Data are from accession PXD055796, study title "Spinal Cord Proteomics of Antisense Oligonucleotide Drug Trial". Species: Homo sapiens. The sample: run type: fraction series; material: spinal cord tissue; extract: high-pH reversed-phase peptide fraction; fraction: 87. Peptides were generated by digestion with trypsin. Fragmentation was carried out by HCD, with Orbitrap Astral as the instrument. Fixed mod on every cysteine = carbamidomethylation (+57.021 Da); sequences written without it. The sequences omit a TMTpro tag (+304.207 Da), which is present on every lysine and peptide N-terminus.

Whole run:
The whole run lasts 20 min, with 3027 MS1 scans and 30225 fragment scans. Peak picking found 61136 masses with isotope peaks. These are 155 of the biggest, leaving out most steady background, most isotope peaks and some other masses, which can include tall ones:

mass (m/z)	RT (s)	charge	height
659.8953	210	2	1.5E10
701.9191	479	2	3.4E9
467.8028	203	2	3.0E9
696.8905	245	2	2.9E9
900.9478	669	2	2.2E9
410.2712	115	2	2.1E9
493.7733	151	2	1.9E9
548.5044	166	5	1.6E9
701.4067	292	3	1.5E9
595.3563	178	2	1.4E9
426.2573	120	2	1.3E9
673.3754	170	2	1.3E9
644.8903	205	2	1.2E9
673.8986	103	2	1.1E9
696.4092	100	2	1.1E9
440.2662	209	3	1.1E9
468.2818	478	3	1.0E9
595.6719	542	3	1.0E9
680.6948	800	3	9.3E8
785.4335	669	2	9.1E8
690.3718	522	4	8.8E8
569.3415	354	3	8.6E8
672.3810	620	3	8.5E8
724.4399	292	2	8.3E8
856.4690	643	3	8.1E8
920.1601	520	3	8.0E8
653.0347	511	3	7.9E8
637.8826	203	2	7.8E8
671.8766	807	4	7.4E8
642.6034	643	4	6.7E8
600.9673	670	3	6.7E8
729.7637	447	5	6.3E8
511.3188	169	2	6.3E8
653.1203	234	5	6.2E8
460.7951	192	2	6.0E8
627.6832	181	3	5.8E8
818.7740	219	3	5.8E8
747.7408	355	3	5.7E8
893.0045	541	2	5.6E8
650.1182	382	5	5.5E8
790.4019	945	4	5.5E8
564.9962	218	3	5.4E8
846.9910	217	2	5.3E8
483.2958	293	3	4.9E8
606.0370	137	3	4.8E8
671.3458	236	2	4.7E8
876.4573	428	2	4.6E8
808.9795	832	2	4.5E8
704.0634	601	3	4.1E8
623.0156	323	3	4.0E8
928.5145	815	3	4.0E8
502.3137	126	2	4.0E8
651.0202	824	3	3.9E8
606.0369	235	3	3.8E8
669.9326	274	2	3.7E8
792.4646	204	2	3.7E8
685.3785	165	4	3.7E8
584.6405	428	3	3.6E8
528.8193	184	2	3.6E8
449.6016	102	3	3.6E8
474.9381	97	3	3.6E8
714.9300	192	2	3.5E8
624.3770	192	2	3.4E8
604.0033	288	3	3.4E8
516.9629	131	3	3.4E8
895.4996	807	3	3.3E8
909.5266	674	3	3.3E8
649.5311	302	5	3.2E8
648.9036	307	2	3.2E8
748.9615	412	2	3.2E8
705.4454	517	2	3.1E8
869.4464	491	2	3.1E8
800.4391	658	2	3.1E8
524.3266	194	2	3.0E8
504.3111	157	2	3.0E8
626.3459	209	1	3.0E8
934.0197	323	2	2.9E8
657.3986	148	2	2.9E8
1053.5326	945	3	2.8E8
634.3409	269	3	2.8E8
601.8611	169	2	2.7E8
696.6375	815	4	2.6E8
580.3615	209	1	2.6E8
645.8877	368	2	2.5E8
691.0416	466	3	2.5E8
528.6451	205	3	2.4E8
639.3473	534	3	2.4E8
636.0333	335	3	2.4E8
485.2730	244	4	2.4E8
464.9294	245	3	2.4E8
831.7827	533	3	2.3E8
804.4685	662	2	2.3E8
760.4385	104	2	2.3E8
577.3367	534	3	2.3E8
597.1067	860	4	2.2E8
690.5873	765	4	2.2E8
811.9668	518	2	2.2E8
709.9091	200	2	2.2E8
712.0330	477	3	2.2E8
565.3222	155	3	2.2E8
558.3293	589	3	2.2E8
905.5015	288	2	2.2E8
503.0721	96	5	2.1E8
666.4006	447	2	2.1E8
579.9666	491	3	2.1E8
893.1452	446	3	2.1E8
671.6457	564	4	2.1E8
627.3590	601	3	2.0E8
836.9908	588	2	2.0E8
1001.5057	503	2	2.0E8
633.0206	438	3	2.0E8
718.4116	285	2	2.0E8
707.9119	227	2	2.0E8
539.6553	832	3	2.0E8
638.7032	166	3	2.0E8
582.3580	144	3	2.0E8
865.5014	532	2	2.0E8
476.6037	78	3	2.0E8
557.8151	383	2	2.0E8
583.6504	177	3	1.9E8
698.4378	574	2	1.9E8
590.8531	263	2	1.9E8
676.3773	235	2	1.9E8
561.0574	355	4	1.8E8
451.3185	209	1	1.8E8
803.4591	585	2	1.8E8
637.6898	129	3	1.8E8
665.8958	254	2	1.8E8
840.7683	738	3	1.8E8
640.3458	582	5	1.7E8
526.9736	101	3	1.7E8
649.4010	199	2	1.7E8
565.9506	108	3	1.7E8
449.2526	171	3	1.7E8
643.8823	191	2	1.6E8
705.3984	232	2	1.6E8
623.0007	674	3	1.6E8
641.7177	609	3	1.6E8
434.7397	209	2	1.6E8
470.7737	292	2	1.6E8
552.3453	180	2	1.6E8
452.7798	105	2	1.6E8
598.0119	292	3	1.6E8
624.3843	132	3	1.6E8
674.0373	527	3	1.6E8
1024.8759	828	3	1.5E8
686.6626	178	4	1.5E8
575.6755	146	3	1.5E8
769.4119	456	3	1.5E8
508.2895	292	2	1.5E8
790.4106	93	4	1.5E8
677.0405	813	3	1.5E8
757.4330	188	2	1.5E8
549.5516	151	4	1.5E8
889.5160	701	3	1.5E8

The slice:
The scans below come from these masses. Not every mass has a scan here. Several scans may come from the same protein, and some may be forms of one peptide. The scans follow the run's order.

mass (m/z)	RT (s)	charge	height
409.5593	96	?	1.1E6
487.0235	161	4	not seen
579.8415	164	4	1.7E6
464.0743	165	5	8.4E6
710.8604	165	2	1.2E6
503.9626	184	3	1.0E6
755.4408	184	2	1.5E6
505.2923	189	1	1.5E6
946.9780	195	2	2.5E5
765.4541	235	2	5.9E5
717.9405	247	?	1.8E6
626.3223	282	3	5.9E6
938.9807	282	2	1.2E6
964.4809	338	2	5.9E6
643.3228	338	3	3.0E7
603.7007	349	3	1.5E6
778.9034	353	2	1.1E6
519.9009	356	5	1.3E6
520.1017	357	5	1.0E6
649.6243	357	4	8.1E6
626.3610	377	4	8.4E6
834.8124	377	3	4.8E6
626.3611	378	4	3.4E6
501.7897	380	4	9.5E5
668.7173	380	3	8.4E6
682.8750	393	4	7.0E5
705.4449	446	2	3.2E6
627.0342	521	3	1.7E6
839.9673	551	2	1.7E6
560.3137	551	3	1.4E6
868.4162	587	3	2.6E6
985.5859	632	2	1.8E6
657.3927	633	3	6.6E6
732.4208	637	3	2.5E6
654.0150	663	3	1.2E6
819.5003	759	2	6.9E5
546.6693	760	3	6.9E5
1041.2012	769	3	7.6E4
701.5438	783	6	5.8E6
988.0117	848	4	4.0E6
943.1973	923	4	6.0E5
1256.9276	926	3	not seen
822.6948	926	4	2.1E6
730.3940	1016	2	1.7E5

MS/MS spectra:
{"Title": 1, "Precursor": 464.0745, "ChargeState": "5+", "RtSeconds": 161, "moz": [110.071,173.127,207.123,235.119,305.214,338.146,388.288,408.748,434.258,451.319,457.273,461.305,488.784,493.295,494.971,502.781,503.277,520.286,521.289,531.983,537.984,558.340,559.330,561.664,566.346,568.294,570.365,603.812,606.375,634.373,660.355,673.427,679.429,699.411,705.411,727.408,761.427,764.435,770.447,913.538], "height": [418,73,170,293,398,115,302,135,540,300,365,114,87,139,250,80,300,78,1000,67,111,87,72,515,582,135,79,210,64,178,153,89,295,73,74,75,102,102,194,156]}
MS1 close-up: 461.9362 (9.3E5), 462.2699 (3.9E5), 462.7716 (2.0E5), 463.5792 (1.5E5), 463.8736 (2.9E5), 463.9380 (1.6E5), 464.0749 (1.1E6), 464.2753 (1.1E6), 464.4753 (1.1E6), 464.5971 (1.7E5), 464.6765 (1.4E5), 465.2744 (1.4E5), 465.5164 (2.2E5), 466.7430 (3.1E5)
Assignment: ESIAEHKPHIDK
Confidence in the match: almost certain
Also possible: none close
Source protein: Microtubule-actin cross-linking factor 1, isoforms 1/2/3/4/5 (MACF1, Q9UPN3)
Ion assignments:
- 110.071: H immonium
- 207.123: internal PH-CO
- 235.119: internal PH
- 305.214: tag ion
- 338.146: internal AEH
- 408.748: y4++
- 434.258: b1
- 451.319: y1
- 457.273: y5++
- 493.295: a2
- 494.971: y7+++
- 503.277: b2-H2O
- 521.289: b2
- 537.984: y8+++
- 561.664: y9+++
- 566.346: y2
- 570.365: internal HK
- 606.375: a3
- 634.373: b3
- 673.427: y6++
- 679.429: y3
- 699.411: internal EHK
- 705.411: b4
- 770.447: internal AEHK
- 913.538: y5

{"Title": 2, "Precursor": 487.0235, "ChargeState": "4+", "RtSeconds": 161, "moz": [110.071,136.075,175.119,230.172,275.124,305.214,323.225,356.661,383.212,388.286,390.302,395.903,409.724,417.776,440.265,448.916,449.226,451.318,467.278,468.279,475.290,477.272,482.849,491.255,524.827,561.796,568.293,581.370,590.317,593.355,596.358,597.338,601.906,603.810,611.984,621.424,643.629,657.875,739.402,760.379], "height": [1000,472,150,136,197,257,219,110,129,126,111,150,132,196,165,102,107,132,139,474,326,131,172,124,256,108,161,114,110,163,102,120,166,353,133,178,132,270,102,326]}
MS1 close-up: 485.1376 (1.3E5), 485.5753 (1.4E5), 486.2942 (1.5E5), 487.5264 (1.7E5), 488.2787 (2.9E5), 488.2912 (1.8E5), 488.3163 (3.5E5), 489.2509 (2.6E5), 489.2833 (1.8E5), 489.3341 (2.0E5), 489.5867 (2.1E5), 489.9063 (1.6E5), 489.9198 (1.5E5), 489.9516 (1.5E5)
Assignment: YYEHVDINKR
Confidence in the match: almost certain
Also possible: none close
Source protein: AP-4 complex subunit sigma-1 (AP4S1, Q9Y587)
Ion assignments:
- 110.071: H immonium
- 136.075: Y immonium
- 175.119: y1
- 305.214: tag ion
- 395.903: y7+++
- 417.776: y4++
- 449.226: b4++
- 468.279: b1
- 475.290: y5++
- 524.827: y6++
- 593.355: y7++
- 603.810: b7-H2O++
- 657.875: y8++
- 739.402: y9++
- 760.379: b3

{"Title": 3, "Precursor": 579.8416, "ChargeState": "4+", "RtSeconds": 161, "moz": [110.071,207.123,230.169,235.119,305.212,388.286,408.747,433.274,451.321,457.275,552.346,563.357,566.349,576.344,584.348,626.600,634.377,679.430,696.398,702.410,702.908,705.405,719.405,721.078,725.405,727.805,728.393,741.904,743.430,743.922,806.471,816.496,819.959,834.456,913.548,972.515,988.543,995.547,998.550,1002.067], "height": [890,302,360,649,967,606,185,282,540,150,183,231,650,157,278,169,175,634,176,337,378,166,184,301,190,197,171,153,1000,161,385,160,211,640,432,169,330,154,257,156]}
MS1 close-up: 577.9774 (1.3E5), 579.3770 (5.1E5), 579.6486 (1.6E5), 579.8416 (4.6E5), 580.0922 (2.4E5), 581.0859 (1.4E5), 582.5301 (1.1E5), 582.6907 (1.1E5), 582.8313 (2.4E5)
The same neutral mass as scan 1, at another charge and at about the same time. Shared peaks include scan 1's b3, b4, y1, y2, y3, y4++, y5 and y5++.
Assignment: ESIAEHKPHIDK
Confidence in the match: almost certain
Also possible: none close
Source protein: Microtubule-actin cross-linking factor 1, isoforms 1/2/3/4/5 (MACF1, Q9UPN3)
Ion assignments:
- 110.071: H immonium
- 207.123: internal PH-CO
- 235.119: internal PH
- 305.212: tag ion
- 408.747: y4++
- 451.321: y1
- 457.275: y5++
- 566.349: y2
- 584.348: b10+++
- 634.377: b3
- 679.430: y3
- 702.410: b7++
- 702.908: b7++ iso1
- 705.405: b4
- 806.471: y8++
- 816.496: y4
- 834.456: b5
- 913.548: y5

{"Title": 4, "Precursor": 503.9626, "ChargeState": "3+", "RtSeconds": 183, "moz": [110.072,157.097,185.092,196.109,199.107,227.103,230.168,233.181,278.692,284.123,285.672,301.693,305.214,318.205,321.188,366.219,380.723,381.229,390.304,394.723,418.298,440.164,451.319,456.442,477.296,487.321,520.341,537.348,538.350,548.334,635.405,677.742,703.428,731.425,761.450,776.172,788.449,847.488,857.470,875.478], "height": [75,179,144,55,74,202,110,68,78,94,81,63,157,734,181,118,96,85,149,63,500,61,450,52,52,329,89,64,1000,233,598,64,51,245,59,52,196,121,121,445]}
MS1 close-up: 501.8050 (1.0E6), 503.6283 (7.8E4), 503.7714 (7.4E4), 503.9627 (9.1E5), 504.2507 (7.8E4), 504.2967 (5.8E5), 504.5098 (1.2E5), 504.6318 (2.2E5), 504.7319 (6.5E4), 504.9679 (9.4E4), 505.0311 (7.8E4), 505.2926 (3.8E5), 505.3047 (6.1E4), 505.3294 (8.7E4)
Assignment: LSPEGSPSK
Confidence in the match: almost certain
Also possible: none close
Source protein: Gamma-adducin (ADD3, Q9UEY8)
Ion assignments:
- 157.097: internal SP-CO
- 185.092: internal SP
- 199.107: internal PE-CO
- 227.103: internal PE
- 284.123: internal PEG
- 305.214: tag ion
- 318.205: y3++
- 381.229: y5-H2O++
- 390.304: a1
- 418.298: b1
- 451.319: y1
- 487.321: b2-H2O
- 520.341: y2-H2O
- 538.350: y2
- 635.405: y3
- 703.428: a4
- 731.425: b4
- 761.450: y5-H2O
- 788.449: b5
- 847.488: a6
- 857.470: b6-H2O
- 875.478: b6

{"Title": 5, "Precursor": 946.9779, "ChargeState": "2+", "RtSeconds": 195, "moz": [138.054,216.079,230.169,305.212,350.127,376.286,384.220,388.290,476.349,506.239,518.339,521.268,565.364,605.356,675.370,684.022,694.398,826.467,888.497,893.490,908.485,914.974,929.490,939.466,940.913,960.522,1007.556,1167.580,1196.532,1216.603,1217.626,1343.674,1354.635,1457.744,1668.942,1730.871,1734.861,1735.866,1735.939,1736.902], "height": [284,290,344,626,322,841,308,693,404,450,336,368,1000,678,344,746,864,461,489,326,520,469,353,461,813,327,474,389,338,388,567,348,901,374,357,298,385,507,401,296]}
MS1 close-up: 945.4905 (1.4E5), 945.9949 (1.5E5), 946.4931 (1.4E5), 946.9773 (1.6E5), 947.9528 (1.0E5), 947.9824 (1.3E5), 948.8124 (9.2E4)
Assignment: VNSGCVM(+15.99)MENK
Confidence in the match: about even
Also possible: VNSGCVMM(+15.99)ENK - less likely
Source protein: Microtubule-actin cross-linking factor 1, isoforms 1/2/3/4/5 (MACF1, Q9UPN3)
Ion assignments (best match):
- 305.212: tag ion
- 376.286: a1
- 565.364: y2
- 605.356: b3
- 694.398: y3
- 908.485: y5-CH4SO
- 1007.556: y6-CH4SO
- 1167.580: y7-CH4SO

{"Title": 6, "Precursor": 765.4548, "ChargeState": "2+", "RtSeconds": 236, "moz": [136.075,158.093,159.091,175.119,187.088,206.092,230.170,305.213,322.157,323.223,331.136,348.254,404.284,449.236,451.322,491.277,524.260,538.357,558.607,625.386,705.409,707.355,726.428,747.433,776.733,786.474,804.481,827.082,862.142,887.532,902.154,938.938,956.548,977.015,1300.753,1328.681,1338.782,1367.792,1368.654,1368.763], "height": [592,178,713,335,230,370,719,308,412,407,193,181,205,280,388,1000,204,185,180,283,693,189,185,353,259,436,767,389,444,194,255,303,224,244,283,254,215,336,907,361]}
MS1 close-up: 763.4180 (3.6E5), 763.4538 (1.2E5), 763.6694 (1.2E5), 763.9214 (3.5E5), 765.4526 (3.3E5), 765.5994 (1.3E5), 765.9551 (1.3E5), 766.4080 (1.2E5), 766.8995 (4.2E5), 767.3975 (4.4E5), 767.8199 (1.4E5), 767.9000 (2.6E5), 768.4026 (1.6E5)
Assignment: ADITVTSSK
Confidence in the match: almost certain
Also possible: none close
Source protein: Microtubule-actin cross-linking factor 1, isoforms 1/2/3/4/5 (MACF1, Q9UPN3)
Ion assignments:
- 305.213: tag ion
- 348.254: a1
- 451.322: y1
- 491.277: b2
- 538.357: y2
- 625.386: y3
- 705.409: b4
- 726.428: y4
- 786.474: b5-H2O
- 804.481: b5
- 887.532: b6-H2O

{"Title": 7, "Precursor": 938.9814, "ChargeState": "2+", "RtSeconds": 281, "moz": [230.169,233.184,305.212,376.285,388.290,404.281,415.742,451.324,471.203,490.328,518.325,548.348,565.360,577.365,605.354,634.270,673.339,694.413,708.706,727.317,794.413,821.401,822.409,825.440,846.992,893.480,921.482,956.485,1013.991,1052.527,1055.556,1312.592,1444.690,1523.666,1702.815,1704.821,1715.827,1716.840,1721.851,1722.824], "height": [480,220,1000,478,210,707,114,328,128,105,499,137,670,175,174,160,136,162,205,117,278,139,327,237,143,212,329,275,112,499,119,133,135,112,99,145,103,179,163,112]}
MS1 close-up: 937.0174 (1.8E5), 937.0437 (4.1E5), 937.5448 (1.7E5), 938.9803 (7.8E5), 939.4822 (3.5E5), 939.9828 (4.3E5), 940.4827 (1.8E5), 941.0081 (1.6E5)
Assignment: VNSGCVMMENK
Confidence in the match: almost certain
Also possible: none close
Source protein: Microtubule-actin cross-linking factor 1, isoforms 1/2/3/4/5 (MACF1, Q9UPN3)
Ion assignments:
- 305.212: tag ion
- 376.285: a1
- 404.281: b1
- 451.324: y1
- 490.328: a2
- 518.325: b2
- 565.360: y2
- 577.365: a3
- 605.354: b3
- 694.413: y3
- 794.413: a5
- 822.409: b5
- 825.440: y4
- 893.480: a6
- 921.482: b6
- 956.485: y5
- 1052.527: b7
- 1055.556: y6
- 1312.592: b9

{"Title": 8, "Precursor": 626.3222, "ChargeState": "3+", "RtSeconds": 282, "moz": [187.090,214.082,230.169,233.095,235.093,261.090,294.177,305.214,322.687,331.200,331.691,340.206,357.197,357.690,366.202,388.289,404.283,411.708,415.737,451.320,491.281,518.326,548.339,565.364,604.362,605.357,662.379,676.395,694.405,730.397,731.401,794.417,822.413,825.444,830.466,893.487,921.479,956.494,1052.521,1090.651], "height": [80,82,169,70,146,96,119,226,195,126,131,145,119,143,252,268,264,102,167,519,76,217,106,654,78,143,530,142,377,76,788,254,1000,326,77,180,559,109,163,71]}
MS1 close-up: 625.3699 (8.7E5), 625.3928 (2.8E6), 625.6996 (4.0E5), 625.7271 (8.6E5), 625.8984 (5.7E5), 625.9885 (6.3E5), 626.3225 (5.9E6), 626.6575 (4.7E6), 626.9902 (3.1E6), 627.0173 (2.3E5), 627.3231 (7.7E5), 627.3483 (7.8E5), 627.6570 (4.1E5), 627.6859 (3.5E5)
Same neutral mass as scan 7, at another charge and at about the same time. Shared peaks include that scan's b5, b6, b7, y1, y2, y3, y4 and y5.
Assignment: VNSGCVMMENK
Confidence in the match: almost certain
Also possible: none close
Source protein: Microtubule-actin cross-linking factor 1, isoforms 1/2/3/4/5 (MACF1, Q9UPN3)
Ion assignments:
- 233.095: internal ME-CO
- 261.090: internal ME
- 305.214: tag ion
- 404.283: b1
- 451.320: y1
- 518.326: b2
- 548.339: y2-NH3
- 565.364: y2
- 605.357: b3
- 662.379: b4
- 676.395: y3-H2O
- 694.405: y3
- 794.417: a5
- 822.413: b5
- 825.444: y4
- 893.487: a6
- 921.479: b6
- 956.494: y5
- 1052.521: b7

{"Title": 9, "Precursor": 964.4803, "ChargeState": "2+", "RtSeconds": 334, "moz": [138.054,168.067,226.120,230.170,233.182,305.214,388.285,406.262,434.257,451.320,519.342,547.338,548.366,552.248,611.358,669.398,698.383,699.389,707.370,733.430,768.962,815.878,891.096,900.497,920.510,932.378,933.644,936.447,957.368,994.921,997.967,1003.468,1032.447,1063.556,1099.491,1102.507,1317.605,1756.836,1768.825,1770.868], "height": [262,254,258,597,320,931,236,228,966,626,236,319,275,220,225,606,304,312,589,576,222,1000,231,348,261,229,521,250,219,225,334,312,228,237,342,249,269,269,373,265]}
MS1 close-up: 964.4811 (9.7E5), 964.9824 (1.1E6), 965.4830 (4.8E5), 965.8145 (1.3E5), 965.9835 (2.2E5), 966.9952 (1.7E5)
Assignment: EICCYSISCK
Confidence in the match: almost certain
Also possible: none close
Source protein: ADP-ribosylation factor-like protein 8B (ARL8B, Q9NVJ2) (or a close relative)
Ion assignments:
- 305.214: tag ion
- 406.262: a1
- 434.257: b1
- 451.320: y1
- 519.342: a2
- 547.338: b2
- 611.358: y2
- 698.383: y3
- 707.370: b3
- 1099.491: b6-H2O
- 1317.605: b8

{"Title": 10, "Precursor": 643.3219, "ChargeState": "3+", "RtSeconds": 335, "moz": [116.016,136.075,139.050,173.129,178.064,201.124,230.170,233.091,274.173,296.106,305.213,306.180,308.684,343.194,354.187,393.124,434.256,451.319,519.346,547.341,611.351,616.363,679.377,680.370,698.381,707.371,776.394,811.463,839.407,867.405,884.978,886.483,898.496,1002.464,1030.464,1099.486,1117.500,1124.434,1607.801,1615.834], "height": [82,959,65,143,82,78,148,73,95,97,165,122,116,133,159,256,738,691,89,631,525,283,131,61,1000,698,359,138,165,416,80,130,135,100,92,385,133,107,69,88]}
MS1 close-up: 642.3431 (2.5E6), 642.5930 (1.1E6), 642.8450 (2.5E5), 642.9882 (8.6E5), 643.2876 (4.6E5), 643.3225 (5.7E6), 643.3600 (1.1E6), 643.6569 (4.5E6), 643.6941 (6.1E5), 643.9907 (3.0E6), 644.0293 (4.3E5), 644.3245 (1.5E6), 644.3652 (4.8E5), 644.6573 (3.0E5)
The same neutral mass as scan 9, at another charge and at about the same time. Recurring here: that scan's b1, b2, b3, y1, y2 and y3.
Assignment: EICCYSISCK
Confidence in the match: almost certain
Also possible: none close
Source protein: ADP-ribosylation factor-like protein 8B (ARL8B, Q9NVJ2) (or a close relative)
Ion assignments:
- 136.075: Y immonium
- 173.129: internal SI-CO
- 201.124: internal SI
- 305.213: tag ion
- 306.180: y2++
- 434.256: b1
- 451.319: y1
- 519.346: a2
- 547.341: b2
- 611.351: y2
- 679.377: a3
- 680.370: y3-H2O
- 698.381: y3
- 707.371: b3
- 811.463: y4
- 839.407: a4
- 867.405: b4
- 898.496: y5
- 1002.464: a5
- 1030.464: b5
- 1099.486: b6-H2O
- 1117.500: b6

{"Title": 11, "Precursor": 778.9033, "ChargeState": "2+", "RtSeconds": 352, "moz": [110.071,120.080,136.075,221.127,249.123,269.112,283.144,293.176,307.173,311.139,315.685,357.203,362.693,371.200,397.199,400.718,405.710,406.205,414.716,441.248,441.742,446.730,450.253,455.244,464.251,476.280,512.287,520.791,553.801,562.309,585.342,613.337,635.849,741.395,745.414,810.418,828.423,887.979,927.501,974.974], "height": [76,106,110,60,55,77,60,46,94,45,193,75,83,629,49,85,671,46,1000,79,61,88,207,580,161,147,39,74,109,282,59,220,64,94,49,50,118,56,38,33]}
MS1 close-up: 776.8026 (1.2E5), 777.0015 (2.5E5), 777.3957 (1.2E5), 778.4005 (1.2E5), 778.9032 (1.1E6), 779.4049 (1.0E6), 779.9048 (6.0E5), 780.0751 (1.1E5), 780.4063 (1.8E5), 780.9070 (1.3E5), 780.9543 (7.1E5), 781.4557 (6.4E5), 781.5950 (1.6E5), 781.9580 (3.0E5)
Assignment: GNHQSVLTFYS
Confidence in the match: almost certain
Also possible: none close
Source protein: Solute carrier family 12 member 2 (SLC12A2, P55011)
Ion assignments:
- 110.071: H immonium
- 120.080: F immonium
- 136.075: Y immonium
- 221.127: internal TF-CO
- 249.123: internal TF
- 269.112: y2
- 283.144: internal FY-CO
- 311.139: internal FY
- 405.710: b5-H2O++
- 406.205: b5-NH3++
- 414.716: b5++
- 455.244: b6-H2O++
- 464.251: b6++
- 476.280: b2
- 512.287: b7-NH3++
- 520.791: b7++
- 562.309: b8-H2O++
- 585.342: a3
- 613.337: b3
- 635.849: b9-H2O++
- 741.395: b4
- 810.418: b5-H2O
- 828.423: b5
- 927.501: b6

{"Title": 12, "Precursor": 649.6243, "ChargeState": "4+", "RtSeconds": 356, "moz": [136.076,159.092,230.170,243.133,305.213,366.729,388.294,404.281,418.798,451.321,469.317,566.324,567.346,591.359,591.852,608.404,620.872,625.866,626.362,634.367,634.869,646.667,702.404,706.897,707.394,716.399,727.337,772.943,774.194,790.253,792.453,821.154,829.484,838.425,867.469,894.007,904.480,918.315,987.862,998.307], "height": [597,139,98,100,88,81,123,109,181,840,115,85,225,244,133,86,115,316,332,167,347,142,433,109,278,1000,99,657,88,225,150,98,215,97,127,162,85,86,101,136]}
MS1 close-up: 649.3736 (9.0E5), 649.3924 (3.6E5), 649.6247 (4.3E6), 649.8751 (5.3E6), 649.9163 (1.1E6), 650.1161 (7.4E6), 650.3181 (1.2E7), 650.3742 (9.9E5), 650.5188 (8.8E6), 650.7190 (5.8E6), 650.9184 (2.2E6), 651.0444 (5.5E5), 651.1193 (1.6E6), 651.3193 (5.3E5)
Assignment: VKEESSYILESN(+0.98)RK
Confidence in the match: highly likely
Also possible: none close
Source protein: Protein RUFY3 (RUFY3, Q7L099)
Ion assignments:
- 136.076: Y immonium
- 243.133: internal LE
- 305.213: tag ion
- 404.281: b1
- 418.798: b2++
- 451.321: y1
- 591.359: b5++
- 625.866: b6-H2O++
- 626.362: b6-NH3++
- 634.869: b6++
- 707.394: b7-H2O++
- 716.399: b7++
- 772.943: b8++
- 792.453: y4-NH3
- 829.484: b9++
- 894.007: b10++

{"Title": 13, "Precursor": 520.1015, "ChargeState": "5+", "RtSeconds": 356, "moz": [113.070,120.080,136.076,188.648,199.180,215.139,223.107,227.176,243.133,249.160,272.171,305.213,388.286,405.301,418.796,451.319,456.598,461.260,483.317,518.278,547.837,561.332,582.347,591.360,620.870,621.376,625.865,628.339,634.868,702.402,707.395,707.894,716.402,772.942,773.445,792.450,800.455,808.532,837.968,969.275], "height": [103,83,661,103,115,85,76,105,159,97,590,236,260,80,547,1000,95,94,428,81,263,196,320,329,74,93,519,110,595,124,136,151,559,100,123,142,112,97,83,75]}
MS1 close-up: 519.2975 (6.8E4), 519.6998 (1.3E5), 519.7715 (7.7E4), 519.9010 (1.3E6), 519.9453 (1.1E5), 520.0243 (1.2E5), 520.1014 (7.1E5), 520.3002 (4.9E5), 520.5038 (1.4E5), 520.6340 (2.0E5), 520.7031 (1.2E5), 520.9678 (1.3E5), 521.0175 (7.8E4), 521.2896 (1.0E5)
Assignment: VKEESSYILESN(+0.98)RK with an M+1 precursor
Confidence in the match: highly likely
Also possible: none close
Source protein: Protein RUFY3 (RUFY3, Q7L099)
Ion assignments:
- 136.076: Y immonium
- 199.180: internal IL-CO
- 215.139: internal LE-CO
- 227.176: internal IL
- 243.133: internal LE
- 305.213: tag ion
- 418.796: b2++
- 451.319: y1
- 483.317: b3++
- 547.837: b4++
- 582.347: b5-H2O++
- 591.360: b5++
- 625.865: b6-H2O++
- 634.868: b6++
- 707.395: b7-H2O++
- 707.894: y9++
- 716.402: b7++
- 772.942: b8++
- 773.445: b8++ iso1
- 792.450: y4-NH3

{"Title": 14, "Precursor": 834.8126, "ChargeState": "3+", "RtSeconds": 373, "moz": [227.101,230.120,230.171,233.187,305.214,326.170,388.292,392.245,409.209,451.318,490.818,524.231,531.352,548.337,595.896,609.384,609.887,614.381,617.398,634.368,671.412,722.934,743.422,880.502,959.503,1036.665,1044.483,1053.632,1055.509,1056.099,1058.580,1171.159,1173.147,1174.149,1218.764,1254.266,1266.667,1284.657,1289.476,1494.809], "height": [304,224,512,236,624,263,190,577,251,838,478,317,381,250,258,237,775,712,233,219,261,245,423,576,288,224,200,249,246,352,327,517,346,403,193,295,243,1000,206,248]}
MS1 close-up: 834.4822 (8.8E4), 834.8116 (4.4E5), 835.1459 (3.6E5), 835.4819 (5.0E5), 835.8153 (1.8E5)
Assignment: SPSKPLPEVTDEYK
Confidence in the match: almost certain
Also possible: none close
Source protein: Lupus La protein (SSB, P05455)
Ion assignments:
- 227.101: internal PE
- 305.214: tag ion
- 326.170: internal PEV
- 392.245: b1
- 451.318: y1
- 548.337: a3
- 609.887: b6++
- 614.381: y2
- 722.934: b8++
- 743.422: y3
- 880.502: b11++
- 959.503: y5
- 1056.099: y13++
- 1058.580: y6
- 1218.764: b6
- 1266.667: y8-H2O
- 1284.657: y8
- 1494.809: y10

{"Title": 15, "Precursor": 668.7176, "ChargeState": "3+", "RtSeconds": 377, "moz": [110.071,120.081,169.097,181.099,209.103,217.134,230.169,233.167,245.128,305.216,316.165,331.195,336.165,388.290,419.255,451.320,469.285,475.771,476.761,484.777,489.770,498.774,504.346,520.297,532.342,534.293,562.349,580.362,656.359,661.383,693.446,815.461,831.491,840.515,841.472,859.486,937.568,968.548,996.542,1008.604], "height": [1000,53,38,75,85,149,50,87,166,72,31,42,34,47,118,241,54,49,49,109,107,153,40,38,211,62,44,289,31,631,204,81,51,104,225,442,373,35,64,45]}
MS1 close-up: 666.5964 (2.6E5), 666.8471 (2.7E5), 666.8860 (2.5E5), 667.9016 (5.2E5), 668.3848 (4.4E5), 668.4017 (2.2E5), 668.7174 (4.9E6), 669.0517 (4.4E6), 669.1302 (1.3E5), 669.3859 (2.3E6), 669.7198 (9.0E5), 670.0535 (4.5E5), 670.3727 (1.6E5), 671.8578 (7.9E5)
Assignment: NIEPTHAPFIEK
Confidence in the match: almost certain
Also possible: none close
Source protein: Microtubule-actin cross-linking factor 1, isoforms 1/2/3/4/5 (MACF1, Q9UPN3)
Ion assignments:
- 110.071: H immonium
- 120.081: F immonium
- 169.097: internal AP
- 209.103: internal HA
- 217.134: internal PF-CO
- 245.128: internal PF
- 305.216: tag ion
- 316.165: internal APF
- 336.165: internal PTH
- 419.255: b1
- 451.320: y1
- 469.285: y5++
- 489.770: b6-H2O++
- 498.774: b6++
- 504.346: a2
- 532.342: b2
- 534.293: b7++
- 562.349: y2-H2O
- 580.362: y2
- 656.359: b9++
- 661.383: b3
- 693.446: y3
- 831.491: a5
- 840.515: y4
- 841.472: b5-H2O
- 859.486: b5
- 937.568: y5
- 968.548: a6
- 996.542: b6
- 1008.604: y6

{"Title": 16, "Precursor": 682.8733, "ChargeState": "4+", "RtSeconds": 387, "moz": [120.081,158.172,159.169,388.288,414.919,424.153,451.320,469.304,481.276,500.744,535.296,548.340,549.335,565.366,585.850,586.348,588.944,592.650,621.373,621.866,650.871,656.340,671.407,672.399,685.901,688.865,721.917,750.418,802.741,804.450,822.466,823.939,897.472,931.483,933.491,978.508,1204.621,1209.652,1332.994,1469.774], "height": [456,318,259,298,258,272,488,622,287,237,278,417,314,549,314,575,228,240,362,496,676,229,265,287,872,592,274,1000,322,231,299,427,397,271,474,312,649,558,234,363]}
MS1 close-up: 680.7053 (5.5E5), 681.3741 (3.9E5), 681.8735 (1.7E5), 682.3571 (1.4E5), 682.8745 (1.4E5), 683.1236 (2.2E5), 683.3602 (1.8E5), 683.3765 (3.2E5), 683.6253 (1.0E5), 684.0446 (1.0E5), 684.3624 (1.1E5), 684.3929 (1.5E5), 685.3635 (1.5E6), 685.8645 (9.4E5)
Assignment: KAESFAQEM(+15.99)FIEQNK
Confidence in the match: almost certain
Also possible: none close
Source protein: Shootin-1 (SHTN1, A0MZ66)
Ion assignments:
- 120.081: F immonium
- 424.153: internal EM(+15.99)F
- 451.320: y1
- 469.304: b3++
- 548.340: y2-NH3
- 565.366: y2
- 586.348: b5++
- 621.866: b6++
- 685.901: b7++
- 750.418: b8++
- 804.450: y4-H2O
- 822.466: y4
- 823.939: b9++
- 897.472: b10++

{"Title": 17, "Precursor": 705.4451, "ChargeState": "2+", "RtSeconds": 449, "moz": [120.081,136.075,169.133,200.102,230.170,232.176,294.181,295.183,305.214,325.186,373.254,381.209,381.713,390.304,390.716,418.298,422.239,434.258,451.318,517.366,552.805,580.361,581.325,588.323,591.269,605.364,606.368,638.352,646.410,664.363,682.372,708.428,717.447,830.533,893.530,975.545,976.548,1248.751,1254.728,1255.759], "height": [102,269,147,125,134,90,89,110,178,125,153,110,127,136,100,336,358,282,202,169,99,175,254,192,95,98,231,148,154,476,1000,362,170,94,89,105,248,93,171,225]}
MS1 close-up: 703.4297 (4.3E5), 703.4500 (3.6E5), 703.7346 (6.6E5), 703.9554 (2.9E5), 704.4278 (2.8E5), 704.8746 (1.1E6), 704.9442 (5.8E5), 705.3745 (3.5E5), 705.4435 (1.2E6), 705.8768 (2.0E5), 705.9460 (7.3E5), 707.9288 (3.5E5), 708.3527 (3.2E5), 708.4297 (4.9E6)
Assignment: LVEAIEK
Confidence in the match: almost certain
Also possible: none close
Source protein: Microtubule-actin cross-linking factor 1, isoforms 1/2/3/4/5 (MACF1, Q9UPN3) (or a close relative)
Ion assignments:
- 305.214: tag ion
- 390.304: a1
- 418.298: b1
- 451.318: y1
- 517.366: b2
- 580.361: y2
- 646.410: b3
- 717.447: b4
- 830.533: b5
- 893.530: y5

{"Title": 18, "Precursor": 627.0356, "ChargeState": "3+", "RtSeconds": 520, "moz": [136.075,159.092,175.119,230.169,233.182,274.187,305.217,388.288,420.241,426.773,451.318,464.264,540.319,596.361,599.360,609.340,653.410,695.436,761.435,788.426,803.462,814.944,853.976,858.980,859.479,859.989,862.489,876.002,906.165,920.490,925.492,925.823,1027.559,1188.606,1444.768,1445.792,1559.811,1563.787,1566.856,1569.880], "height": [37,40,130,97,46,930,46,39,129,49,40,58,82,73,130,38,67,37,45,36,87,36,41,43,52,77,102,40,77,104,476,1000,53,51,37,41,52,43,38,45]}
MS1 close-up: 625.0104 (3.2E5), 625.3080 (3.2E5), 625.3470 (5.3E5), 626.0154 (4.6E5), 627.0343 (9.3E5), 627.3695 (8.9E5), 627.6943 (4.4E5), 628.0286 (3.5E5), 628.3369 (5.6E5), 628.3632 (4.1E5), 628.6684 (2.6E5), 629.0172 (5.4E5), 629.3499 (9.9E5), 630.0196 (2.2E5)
Assignment: DKPLELWDVR
Confidence in the match: almost certain
Also possible: none close
Source protein: WD repeat-containing protein 11 (WDR11, Q9BZH6)
Ion assignments:
- 159.092: W immonium
- 175.119: y1
- 274.187: y2
- 305.217: tag ion
- 420.241: b1
- 426.773: b2++
- 596.361: b5++
- 803.462: b8++
- 1027.559: y8

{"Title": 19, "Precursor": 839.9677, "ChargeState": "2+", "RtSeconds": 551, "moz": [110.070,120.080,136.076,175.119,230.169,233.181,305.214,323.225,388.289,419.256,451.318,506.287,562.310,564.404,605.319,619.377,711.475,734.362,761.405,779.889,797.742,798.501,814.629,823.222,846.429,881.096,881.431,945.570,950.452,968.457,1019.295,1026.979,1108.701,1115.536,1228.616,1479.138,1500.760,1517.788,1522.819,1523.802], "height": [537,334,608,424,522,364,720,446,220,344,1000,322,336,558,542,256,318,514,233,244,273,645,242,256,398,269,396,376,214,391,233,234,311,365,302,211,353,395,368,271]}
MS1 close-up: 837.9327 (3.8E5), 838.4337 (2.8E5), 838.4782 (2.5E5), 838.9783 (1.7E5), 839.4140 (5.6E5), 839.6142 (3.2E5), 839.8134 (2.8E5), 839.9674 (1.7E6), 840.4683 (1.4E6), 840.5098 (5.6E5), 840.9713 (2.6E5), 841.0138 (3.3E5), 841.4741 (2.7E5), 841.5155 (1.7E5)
Assignment: NGEEFSFLK
Confidence in the match: almost certain
Also possible: none close
Source protein: Neuroserpin (SERPINI1, Q99574)
Ion assignments:
- 120.080: F immonium
- 305.214: tag ion
- 419.256: b1
- 451.318: y1
- 564.404: y2
- 605.319: b3
- 711.475: y3
- 734.362: b4
- 798.501: y4
- 881.431: b5
- 945.570: y5
- 950.452: b6-H2O
- 968.457: b6
- 1115.536: b7
- 1228.616: b8

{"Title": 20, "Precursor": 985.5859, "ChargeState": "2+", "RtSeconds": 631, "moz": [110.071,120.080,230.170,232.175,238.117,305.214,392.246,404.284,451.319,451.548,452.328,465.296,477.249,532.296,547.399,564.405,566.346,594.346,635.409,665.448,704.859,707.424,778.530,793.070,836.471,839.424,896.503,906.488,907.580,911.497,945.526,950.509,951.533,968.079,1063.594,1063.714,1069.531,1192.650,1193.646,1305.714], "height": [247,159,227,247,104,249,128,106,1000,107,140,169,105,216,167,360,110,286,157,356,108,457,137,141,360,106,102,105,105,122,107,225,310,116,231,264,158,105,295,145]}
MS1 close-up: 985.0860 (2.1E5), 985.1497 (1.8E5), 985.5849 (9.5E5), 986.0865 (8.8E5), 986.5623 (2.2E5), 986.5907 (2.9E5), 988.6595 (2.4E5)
Assignment: STTIENIEITIK
Confidence in the match: almost certain
Also possible: none close
Source protein: Gamma-adducin (ADD3, Q9UEY8)
Ion assignments:
- 305.214: tag ion
- 392.246: b1
- 451.319: y1
- 465.296: a2
- 564.405: y2
- 566.346: a3
- 594.346: b3
- 665.448: y3
- 707.424: b4
- 778.530: y4
- 836.471: b5
- 907.580: y5
- 950.509: b6
- 1063.594: b7
- 1192.650: b8
- 1305.714: b9

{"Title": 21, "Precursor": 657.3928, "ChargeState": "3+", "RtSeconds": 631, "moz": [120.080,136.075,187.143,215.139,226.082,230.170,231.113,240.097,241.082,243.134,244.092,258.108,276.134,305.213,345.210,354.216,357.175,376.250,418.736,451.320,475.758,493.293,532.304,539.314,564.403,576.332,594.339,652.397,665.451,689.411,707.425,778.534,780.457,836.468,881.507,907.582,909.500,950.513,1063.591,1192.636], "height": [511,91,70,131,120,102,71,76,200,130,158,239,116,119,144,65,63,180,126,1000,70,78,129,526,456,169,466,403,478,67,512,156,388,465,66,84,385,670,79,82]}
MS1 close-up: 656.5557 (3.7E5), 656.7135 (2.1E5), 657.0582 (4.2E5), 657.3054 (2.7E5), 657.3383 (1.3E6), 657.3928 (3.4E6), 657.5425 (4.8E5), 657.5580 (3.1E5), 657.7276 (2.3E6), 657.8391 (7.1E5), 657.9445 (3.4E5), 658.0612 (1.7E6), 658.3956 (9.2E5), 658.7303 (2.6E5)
The same neutral mass as scan 20, in a different charge state and at about the same time. Shared peaks include that scan's b6, b7, b8, y1, y2, y3, y4 and y5.
Assignment: STTIENIEITIK
Confidence in the match: almost certain
Also possible: none close
Source protein: Gamma-adducin (ADD3, Q9UEY8)
Ion assignments:
- 187.143: internal TI-CO
- 215.139: internal TI
- 226.082: internal EN-H2O
- 243.134: internal IE
- 244.092: internal EN
- 305.213: tag ion
- 357.175: internal IEN
- 451.320: y1
- 493.293: b2
- 564.403: y2
- 576.332: b3-H2O
- 594.339: b3
- 665.451: y3
- 689.411: b4-H2O
- 707.425: b4
- 778.534: y4
- 836.468: b5
- 907.582: y5
- 950.513: b6
- 1063.591: b7
- 1192.636: b8

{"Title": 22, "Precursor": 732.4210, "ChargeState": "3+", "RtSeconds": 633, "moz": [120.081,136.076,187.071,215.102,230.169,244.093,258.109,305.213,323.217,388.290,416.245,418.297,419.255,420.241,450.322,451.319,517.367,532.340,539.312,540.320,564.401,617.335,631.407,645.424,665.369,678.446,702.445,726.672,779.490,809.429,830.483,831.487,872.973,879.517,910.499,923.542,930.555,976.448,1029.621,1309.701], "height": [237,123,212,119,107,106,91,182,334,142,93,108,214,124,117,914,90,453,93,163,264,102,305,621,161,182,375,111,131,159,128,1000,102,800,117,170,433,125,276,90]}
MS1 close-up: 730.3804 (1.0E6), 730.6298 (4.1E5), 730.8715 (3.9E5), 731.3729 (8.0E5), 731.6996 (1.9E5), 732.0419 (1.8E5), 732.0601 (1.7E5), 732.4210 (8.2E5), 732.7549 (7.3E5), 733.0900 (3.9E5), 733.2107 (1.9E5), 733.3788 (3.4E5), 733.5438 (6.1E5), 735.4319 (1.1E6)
Assignment: NIIGEVVDQGSTNLK
Confidence in the match: almost certain
Also possible: none close
Source protein: Gamma-adducin (ADD3, Q9UEY8)
Ion assignments:
- 187.071: internal GE
- 215.102: internal VD
- 244.093: internal DQ
- 305.213: tag ion
- 419.255: b1
- 451.319: y1
- 532.340: b2
- 564.401: y2
- 645.424: b3
- 678.446: y3
- 702.445: b4
- 779.490: y4
- 831.487: b5
- 923.542: y6
- 930.555: b6
- 1029.621: b7

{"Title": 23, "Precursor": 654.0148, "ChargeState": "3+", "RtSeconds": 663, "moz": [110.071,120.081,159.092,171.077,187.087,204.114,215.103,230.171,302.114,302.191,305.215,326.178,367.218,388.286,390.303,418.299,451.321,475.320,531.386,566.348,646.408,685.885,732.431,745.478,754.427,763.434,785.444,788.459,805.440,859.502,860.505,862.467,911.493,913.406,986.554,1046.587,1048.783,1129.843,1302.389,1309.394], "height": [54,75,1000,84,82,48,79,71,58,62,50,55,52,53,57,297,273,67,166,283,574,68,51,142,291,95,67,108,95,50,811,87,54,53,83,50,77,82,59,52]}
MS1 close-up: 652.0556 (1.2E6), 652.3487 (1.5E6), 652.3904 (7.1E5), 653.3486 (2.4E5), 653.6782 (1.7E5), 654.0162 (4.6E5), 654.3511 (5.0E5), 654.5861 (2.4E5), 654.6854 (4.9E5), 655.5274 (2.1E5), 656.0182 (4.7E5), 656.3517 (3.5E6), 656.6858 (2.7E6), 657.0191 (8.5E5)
Assignment: ILDVDWCTSDK
Confidence in the match: almost certain
Also possible: none close
Source protein: WD repeat-containing protein 11 (WDR11, Q9BZH6)
Ion assignments:
- 159.092: W immonium
- 215.103: internal DV
- 302.114: internal DW
- 305.215: tag ion
- 390.303: a1
- 418.299: b1
- 451.321: y1
- 531.386: b2
- 566.348: y2
- 646.408: b3
- 745.478: b4
- 754.427: y4
- 860.505: b5
- 1046.587: b6

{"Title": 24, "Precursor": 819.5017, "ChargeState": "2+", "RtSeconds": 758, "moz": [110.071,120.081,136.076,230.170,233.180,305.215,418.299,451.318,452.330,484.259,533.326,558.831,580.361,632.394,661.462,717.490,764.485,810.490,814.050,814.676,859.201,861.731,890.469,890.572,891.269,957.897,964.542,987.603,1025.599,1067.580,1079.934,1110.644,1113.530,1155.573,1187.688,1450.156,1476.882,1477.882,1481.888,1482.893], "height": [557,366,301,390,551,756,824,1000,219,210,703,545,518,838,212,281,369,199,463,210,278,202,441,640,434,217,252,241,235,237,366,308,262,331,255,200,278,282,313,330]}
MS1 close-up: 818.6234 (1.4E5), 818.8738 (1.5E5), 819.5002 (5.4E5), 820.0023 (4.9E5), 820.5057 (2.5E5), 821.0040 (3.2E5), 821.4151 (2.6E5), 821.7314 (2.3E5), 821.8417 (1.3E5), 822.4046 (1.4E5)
Assignment: LDVLELAEK
Confidence in the match: almost certain
Also possible: none close
Source protein: Microtubule-actin cross-linking factor 1, isoforms 1/2/3/4/5 (MACF1, Q9UPN3)
Ion assignments:
- 305.215: tag ion
- 418.299: b1
- 451.318: y1
- 533.326: b2
- 580.361: y2
- 632.394: b3
- 764.485: y4
- 810.490: p-H2O++
- 987.603: b6
- 1187.688: b8

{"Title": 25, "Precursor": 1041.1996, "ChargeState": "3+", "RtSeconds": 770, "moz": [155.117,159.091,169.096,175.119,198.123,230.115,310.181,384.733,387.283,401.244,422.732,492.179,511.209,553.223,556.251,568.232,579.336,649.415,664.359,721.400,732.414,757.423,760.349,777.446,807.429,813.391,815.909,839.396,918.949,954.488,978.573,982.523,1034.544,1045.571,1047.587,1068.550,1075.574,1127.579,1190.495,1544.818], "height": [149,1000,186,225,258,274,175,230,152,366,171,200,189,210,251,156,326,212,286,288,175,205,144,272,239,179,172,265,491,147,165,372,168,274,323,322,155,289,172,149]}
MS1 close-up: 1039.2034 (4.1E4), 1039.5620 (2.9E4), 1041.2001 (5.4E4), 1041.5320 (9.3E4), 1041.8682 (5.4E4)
Assignment: ASNSITVSWPQPDQTNGNILDYQLR
Confidence in the match: highly likely
Also possible: none close
Source protein: Ephrin type-B receptor 6 (EPHB6, O15197)
Ion assignments:
- 159.091: W immonium
- 175.119: y1
- 579.336: y4
- 664.359: b4
- 777.446: b5
- 807.429: y6
- 1034.544: y8

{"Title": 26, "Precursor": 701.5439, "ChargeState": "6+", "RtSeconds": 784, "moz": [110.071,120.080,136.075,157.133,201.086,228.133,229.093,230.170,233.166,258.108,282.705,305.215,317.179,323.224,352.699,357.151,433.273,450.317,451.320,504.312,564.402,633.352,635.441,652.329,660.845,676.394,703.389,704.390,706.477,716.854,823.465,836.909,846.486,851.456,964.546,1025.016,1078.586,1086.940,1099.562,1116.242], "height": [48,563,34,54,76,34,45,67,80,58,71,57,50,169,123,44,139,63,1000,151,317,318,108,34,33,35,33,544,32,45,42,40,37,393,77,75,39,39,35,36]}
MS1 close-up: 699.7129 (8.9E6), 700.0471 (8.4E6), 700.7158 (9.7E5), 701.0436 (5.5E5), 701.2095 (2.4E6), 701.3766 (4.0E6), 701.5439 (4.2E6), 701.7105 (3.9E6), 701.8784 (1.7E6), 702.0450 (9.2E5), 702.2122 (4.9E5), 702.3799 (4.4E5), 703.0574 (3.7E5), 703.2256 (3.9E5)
Assignment: AQEADAGPAPWAASSAAACELVLTTMHRSLIGVDK with an M+1 precursor
Confidence in the match: about even
Also possible: none close
Source protein: Rab11 family-interacting protein 5 (RAB11FIP5, Q9BXF6), if the peptide is right
Ion assignments:
- 110.071: H immonium
- 258.108: internal ADA
- 305.215: tag ion
- 451.320: y1
- 504.312: b2
- 633.352: b3
- 676.394: a4
- 704.390: b4

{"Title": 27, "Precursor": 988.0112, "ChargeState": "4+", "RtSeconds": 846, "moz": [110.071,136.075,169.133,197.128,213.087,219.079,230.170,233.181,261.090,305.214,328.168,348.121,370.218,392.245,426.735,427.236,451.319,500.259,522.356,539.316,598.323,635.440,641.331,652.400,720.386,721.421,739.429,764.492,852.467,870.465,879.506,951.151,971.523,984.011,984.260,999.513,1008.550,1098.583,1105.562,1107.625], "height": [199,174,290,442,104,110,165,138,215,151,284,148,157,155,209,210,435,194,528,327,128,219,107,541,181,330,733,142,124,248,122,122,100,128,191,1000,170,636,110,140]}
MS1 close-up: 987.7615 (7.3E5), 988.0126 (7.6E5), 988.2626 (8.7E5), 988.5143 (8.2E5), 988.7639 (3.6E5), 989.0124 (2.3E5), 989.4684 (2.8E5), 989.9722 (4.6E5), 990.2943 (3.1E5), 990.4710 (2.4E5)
Assignment: SFISMEVPVMVVN(+0.98)GKDDMHDVEDELAK with an M+1 precursor
Confidence in the match: highly likely
Also possible: none close
Source protein: Gamma-adducin (ADD3, Q9UEY8)
Ion assignments:
- 110.071: H immonium
- 169.133: internal VP-CO
- 197.128: internal VP
- 219.079: internal SM
- 261.090: internal ME
- 305.214: tag ion
- 328.168: internal PVM
- 348.121: internal SME
- 392.245: b1
- 427.236: internal VPVM
- 451.319: y1
- 522.356: y2
- 539.316: b2
- 635.440: y3
- 641.331: internal PVMVVN(+0.98)
- 652.400: b3
- 720.386: internal N(+0.98)GKD
- 721.421: b4-H2O
- 739.429: b4
- 764.492: y4
- 852.467: b5-H2O
- 870.465: b5
- 879.506: y5
- 971.523: a6
- 999.513: b6
- 1008.550: y6
- 1098.583: b7
- 1105.562: y14++
- 1107.625: y7

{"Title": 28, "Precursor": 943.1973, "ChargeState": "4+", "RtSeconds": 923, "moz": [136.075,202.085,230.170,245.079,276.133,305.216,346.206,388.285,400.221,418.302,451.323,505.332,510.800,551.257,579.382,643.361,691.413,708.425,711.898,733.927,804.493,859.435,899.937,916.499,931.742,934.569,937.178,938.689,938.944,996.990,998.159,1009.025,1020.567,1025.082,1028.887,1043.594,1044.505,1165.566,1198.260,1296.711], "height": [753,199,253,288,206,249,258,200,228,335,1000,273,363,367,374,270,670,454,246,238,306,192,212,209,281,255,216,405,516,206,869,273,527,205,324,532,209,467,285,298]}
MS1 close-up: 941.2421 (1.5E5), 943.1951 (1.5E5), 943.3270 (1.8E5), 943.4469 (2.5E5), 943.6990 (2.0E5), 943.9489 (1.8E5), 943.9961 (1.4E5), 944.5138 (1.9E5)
Assignment: LSWIDTLYSNFSYGTDEYDGEGNEEQK with an M+1 precursor
Confidence in the match: highly likely
Also possible: none close
Source protein: Active breakpoint cluster region-related protein (ABR, Q12979)
Ion assignments:
- 136.075: Y immonium
- 202.085: internal SN
- 245.079: internal DE
- 305.216: tag ion
- 346.206: y3-NH3++
- 418.302: b1
- 451.323: y1
- 505.332: b2
- 579.382: y2
- 691.413: b3
- 708.425: y3
- 804.493: b4
- 938.689: p-NH3++++
- 938.944: p-NH3++++ iso1
- 1020.567: b6
- 1296.711: b8

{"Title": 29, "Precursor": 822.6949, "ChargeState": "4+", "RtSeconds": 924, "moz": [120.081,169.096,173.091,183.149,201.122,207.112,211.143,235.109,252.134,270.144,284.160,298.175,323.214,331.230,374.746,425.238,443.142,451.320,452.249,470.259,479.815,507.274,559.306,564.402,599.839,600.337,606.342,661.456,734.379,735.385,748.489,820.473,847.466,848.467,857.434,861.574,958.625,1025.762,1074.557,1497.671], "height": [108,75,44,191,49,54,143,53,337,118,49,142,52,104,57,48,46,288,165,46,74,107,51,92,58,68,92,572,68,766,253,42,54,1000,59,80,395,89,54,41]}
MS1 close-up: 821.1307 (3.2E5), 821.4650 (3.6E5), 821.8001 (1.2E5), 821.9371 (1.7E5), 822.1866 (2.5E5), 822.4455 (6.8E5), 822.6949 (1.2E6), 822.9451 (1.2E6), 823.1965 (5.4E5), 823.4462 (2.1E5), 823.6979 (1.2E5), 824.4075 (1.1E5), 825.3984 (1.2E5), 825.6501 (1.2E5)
Assignment: SDVEIPATVTAFSFEDDTVPLSPLK with an M+1 precursor
Confidence in the match: highly likely
Also possible: none close
Source protein: Gamma-adducin (ADD3, Q9UEY8)
Ion assignments:
- 120.081: F immonium
- 169.096: internal PA
- 173.091: internal AT
- 183.149: internal IP-CO
- 201.122: internal TV
- 207.112: internal FS-CO
- 211.143: internal IP
- 235.109: internal FS
- 252.134: internal PAT-H2O
- 270.144: internal PAT
- 298.175: internal TVP
- 331.230: y3++
- 374.746: y4++
- 451.320: y1
- 470.259: internal PATVT
- 479.815: y6++
- 507.274: b2
- 564.402: y2
- 606.342: b3
- 661.456: y3
- 735.385: b4
- 748.489: y4
- 820.473: a5
- 848.467: b5
- 861.574: y5
- 958.625: y6

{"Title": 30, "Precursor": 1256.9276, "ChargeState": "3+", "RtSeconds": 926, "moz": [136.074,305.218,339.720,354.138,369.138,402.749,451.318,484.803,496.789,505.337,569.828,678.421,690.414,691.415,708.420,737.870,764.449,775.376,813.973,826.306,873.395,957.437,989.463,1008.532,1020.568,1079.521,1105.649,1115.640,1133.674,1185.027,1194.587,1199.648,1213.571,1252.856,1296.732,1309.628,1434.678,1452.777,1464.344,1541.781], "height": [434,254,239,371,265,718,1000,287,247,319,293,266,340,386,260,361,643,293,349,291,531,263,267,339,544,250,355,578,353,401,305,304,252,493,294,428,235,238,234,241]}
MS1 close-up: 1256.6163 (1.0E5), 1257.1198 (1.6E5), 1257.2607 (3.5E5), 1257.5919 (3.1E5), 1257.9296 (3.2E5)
Assignment: LSWIDTLYSNFSYGTDEYDGEGNEEQK
Confidence in the match: highly likely
Also possible: none close
Source protein: Active breakpoint cluster region-related protein (ABR, Q12979)
Ion assignments:
- 136.074: Y immonium
- 305.218: tag ion
- 451.318: y1
- 505.337: b2
- 690.414: y3-H2O
- 691.415: b3
- 708.420: y3
- 1008.532: y6
- 1020.568: b6
- 1115.640: b7-H2O
- 1133.674: b7
- 1185.027: y18-NH3++
- 1194.587: y8
- 1296.732: b8
- 1309.628: y9

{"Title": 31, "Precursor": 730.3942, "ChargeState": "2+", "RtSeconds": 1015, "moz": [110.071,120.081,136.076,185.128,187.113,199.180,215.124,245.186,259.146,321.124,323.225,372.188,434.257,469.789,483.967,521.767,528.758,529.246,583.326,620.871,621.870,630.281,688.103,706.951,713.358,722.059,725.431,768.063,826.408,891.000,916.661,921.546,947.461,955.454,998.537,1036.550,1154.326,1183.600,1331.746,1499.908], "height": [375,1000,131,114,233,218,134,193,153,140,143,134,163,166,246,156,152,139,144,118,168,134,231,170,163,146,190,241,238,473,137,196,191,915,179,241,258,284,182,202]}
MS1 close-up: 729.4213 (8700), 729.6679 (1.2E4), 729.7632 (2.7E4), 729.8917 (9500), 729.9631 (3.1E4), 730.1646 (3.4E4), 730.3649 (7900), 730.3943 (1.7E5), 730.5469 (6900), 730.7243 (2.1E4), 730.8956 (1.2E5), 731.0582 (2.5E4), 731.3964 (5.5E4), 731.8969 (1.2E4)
Assignment: MFENEFLLL
Confidence in the match: highly likely
Also possible: none close
Source protein: Active breakpoint cluster region-related protein (ABR, Q12979)
Ion assignments:
- 120.081: F immonium
- 245.186: y2
- 583.326: b2
- 826.408: b4
- 955.454: b5

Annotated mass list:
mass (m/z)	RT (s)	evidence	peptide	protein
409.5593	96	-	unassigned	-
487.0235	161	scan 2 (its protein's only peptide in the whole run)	YYEHVDINKR	AP4S1 (rests on one peptide)
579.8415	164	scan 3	ESIAEHKPHIDK	MACF1
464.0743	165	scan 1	ESIAEHKPHIDK	MACF1
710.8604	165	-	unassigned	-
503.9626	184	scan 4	LSPEGSPSK	ADD3
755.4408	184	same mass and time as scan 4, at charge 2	LSPEGSPSK	ADD3
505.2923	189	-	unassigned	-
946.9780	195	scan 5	VNSGCVM(+15.99)MENK (site uncertain)	MACF1
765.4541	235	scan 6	ADITVTSSK	MACF1
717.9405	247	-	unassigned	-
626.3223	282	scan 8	VNSGCVMMENK	MACF1
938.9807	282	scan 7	VNSGCVMMENK	MACF1
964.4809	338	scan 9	EICCYSISCK	ARL8B (or a close relative)
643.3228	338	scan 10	EICCYSISCK	ARL8B (or a close relative)
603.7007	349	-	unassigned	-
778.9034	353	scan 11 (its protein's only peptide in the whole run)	GNHQSVLTFYS	SLC12A2 (rests on one peptide)
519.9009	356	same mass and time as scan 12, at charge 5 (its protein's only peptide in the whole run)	VKEESSYILESN(+0.98)RK	RUFY3 (rests on one peptide)
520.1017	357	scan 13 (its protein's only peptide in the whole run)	VKEESSYILESN(+0.98)RK with an M+1 precursor	RUFY3 (rests on one peptide)
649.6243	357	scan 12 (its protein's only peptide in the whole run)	VKEESSYILESN(+0.98)RK	RUFY3 (rests on one peptide)
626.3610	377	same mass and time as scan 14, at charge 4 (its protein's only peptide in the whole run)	SPSKPLPEVTDEYK	SSB (rests on one peptide)
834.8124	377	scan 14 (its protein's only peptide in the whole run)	SPSKPLPEVTDEYK	SSB (rests on one peptide)
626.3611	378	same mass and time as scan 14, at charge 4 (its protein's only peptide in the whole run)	SPSKPLPEVTDEYK	SSB (rests on one peptide)
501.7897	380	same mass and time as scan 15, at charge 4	NIEPTHAPFIEK	MACF1
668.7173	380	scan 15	NIEPTHAPFIEK	MACF1
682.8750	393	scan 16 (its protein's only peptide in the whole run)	KAESFAQEM(+15.99)FIEQNK	SHTN1 (rests on one peptide)
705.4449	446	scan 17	LVEAIEK	MACF1 (or a close relative)
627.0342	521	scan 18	DKPLELWDVR	WDR11
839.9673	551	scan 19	NGEEFSFLK	SERPINI1
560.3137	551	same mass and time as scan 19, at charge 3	NGEEFSFLK	SERPINI1
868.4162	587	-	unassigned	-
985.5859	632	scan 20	STTIENIEITIK	ADD3
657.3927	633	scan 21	STTIENIEITIK	ADD3
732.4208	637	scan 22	NIIGEVVDQGSTNLK	ADD3
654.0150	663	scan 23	ILDVDWCTSDK	WDR11
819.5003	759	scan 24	LDVLELAEK	MACF1
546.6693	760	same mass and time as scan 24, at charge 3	LDVLELAEK	MACF1
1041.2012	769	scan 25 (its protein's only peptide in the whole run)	ASNSITVSWPQPDQTNGNILDYQLR	EPHB6 (rests on one peptide)
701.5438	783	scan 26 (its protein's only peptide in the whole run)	AQEADAGPAPWAASSAAACELVLTTMHRSLIGVDK with an M+1 precursor (uncertain)	RAB11FIP5, if the peptide is right (rests on one peptide)
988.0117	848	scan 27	SFISMEVPVMVVN(+0.98)GKDDMHDVEDELAK with an M+1 precursor	ADD3
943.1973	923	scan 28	LSWIDTLYSNFSYGTDEYDGEGNEEQK with an M+1 precursor	ABR
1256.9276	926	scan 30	LSWIDTLYSNFSYGTDEYDGEGNEEQK	ABR
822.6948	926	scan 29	SDVEIPATVTAFSFEDDTVPLSPLK with an M+1 precursor	ADD3
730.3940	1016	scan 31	MFENEFLLL	ABR

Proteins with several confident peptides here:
- Scans 1, 3, 5, 6, 7, 8, 15, 17 and 24: 6 peptides of Microtubule-actin cross-linking factor 1, isoforms 1/2/3/4/5 (MACF1, Q9UPN3). These scans cover residues 2747-2753, 5112-5122, 5544-5552, 5828-5839, 6000-6008 and 6948-6959 of its 7388 residues. 1 of the peptides could also come from a close relative.
- Scans 4, 20, 21, 22, 27 and 29: 5 peptides of Gamma-adducin (ADD3, Q9UEY8). These scans cover residues 193-207, 402-426, 618-644, 652-663 and 672-680 of its 706 residues.
- Scans 18 and 23: 2 peptides of WD repeat-containing protein 11 (WDR11, Q9BZH6). These scans cover residues 589-598 and 798-808 of its 1224 residues.
- Scans 28, 30 and 31: 2 peptides of Active breakpoint cluster region-related protein (ABR, Q12979). These scans cover residues 12-38 and 411-419 of its 859 residues.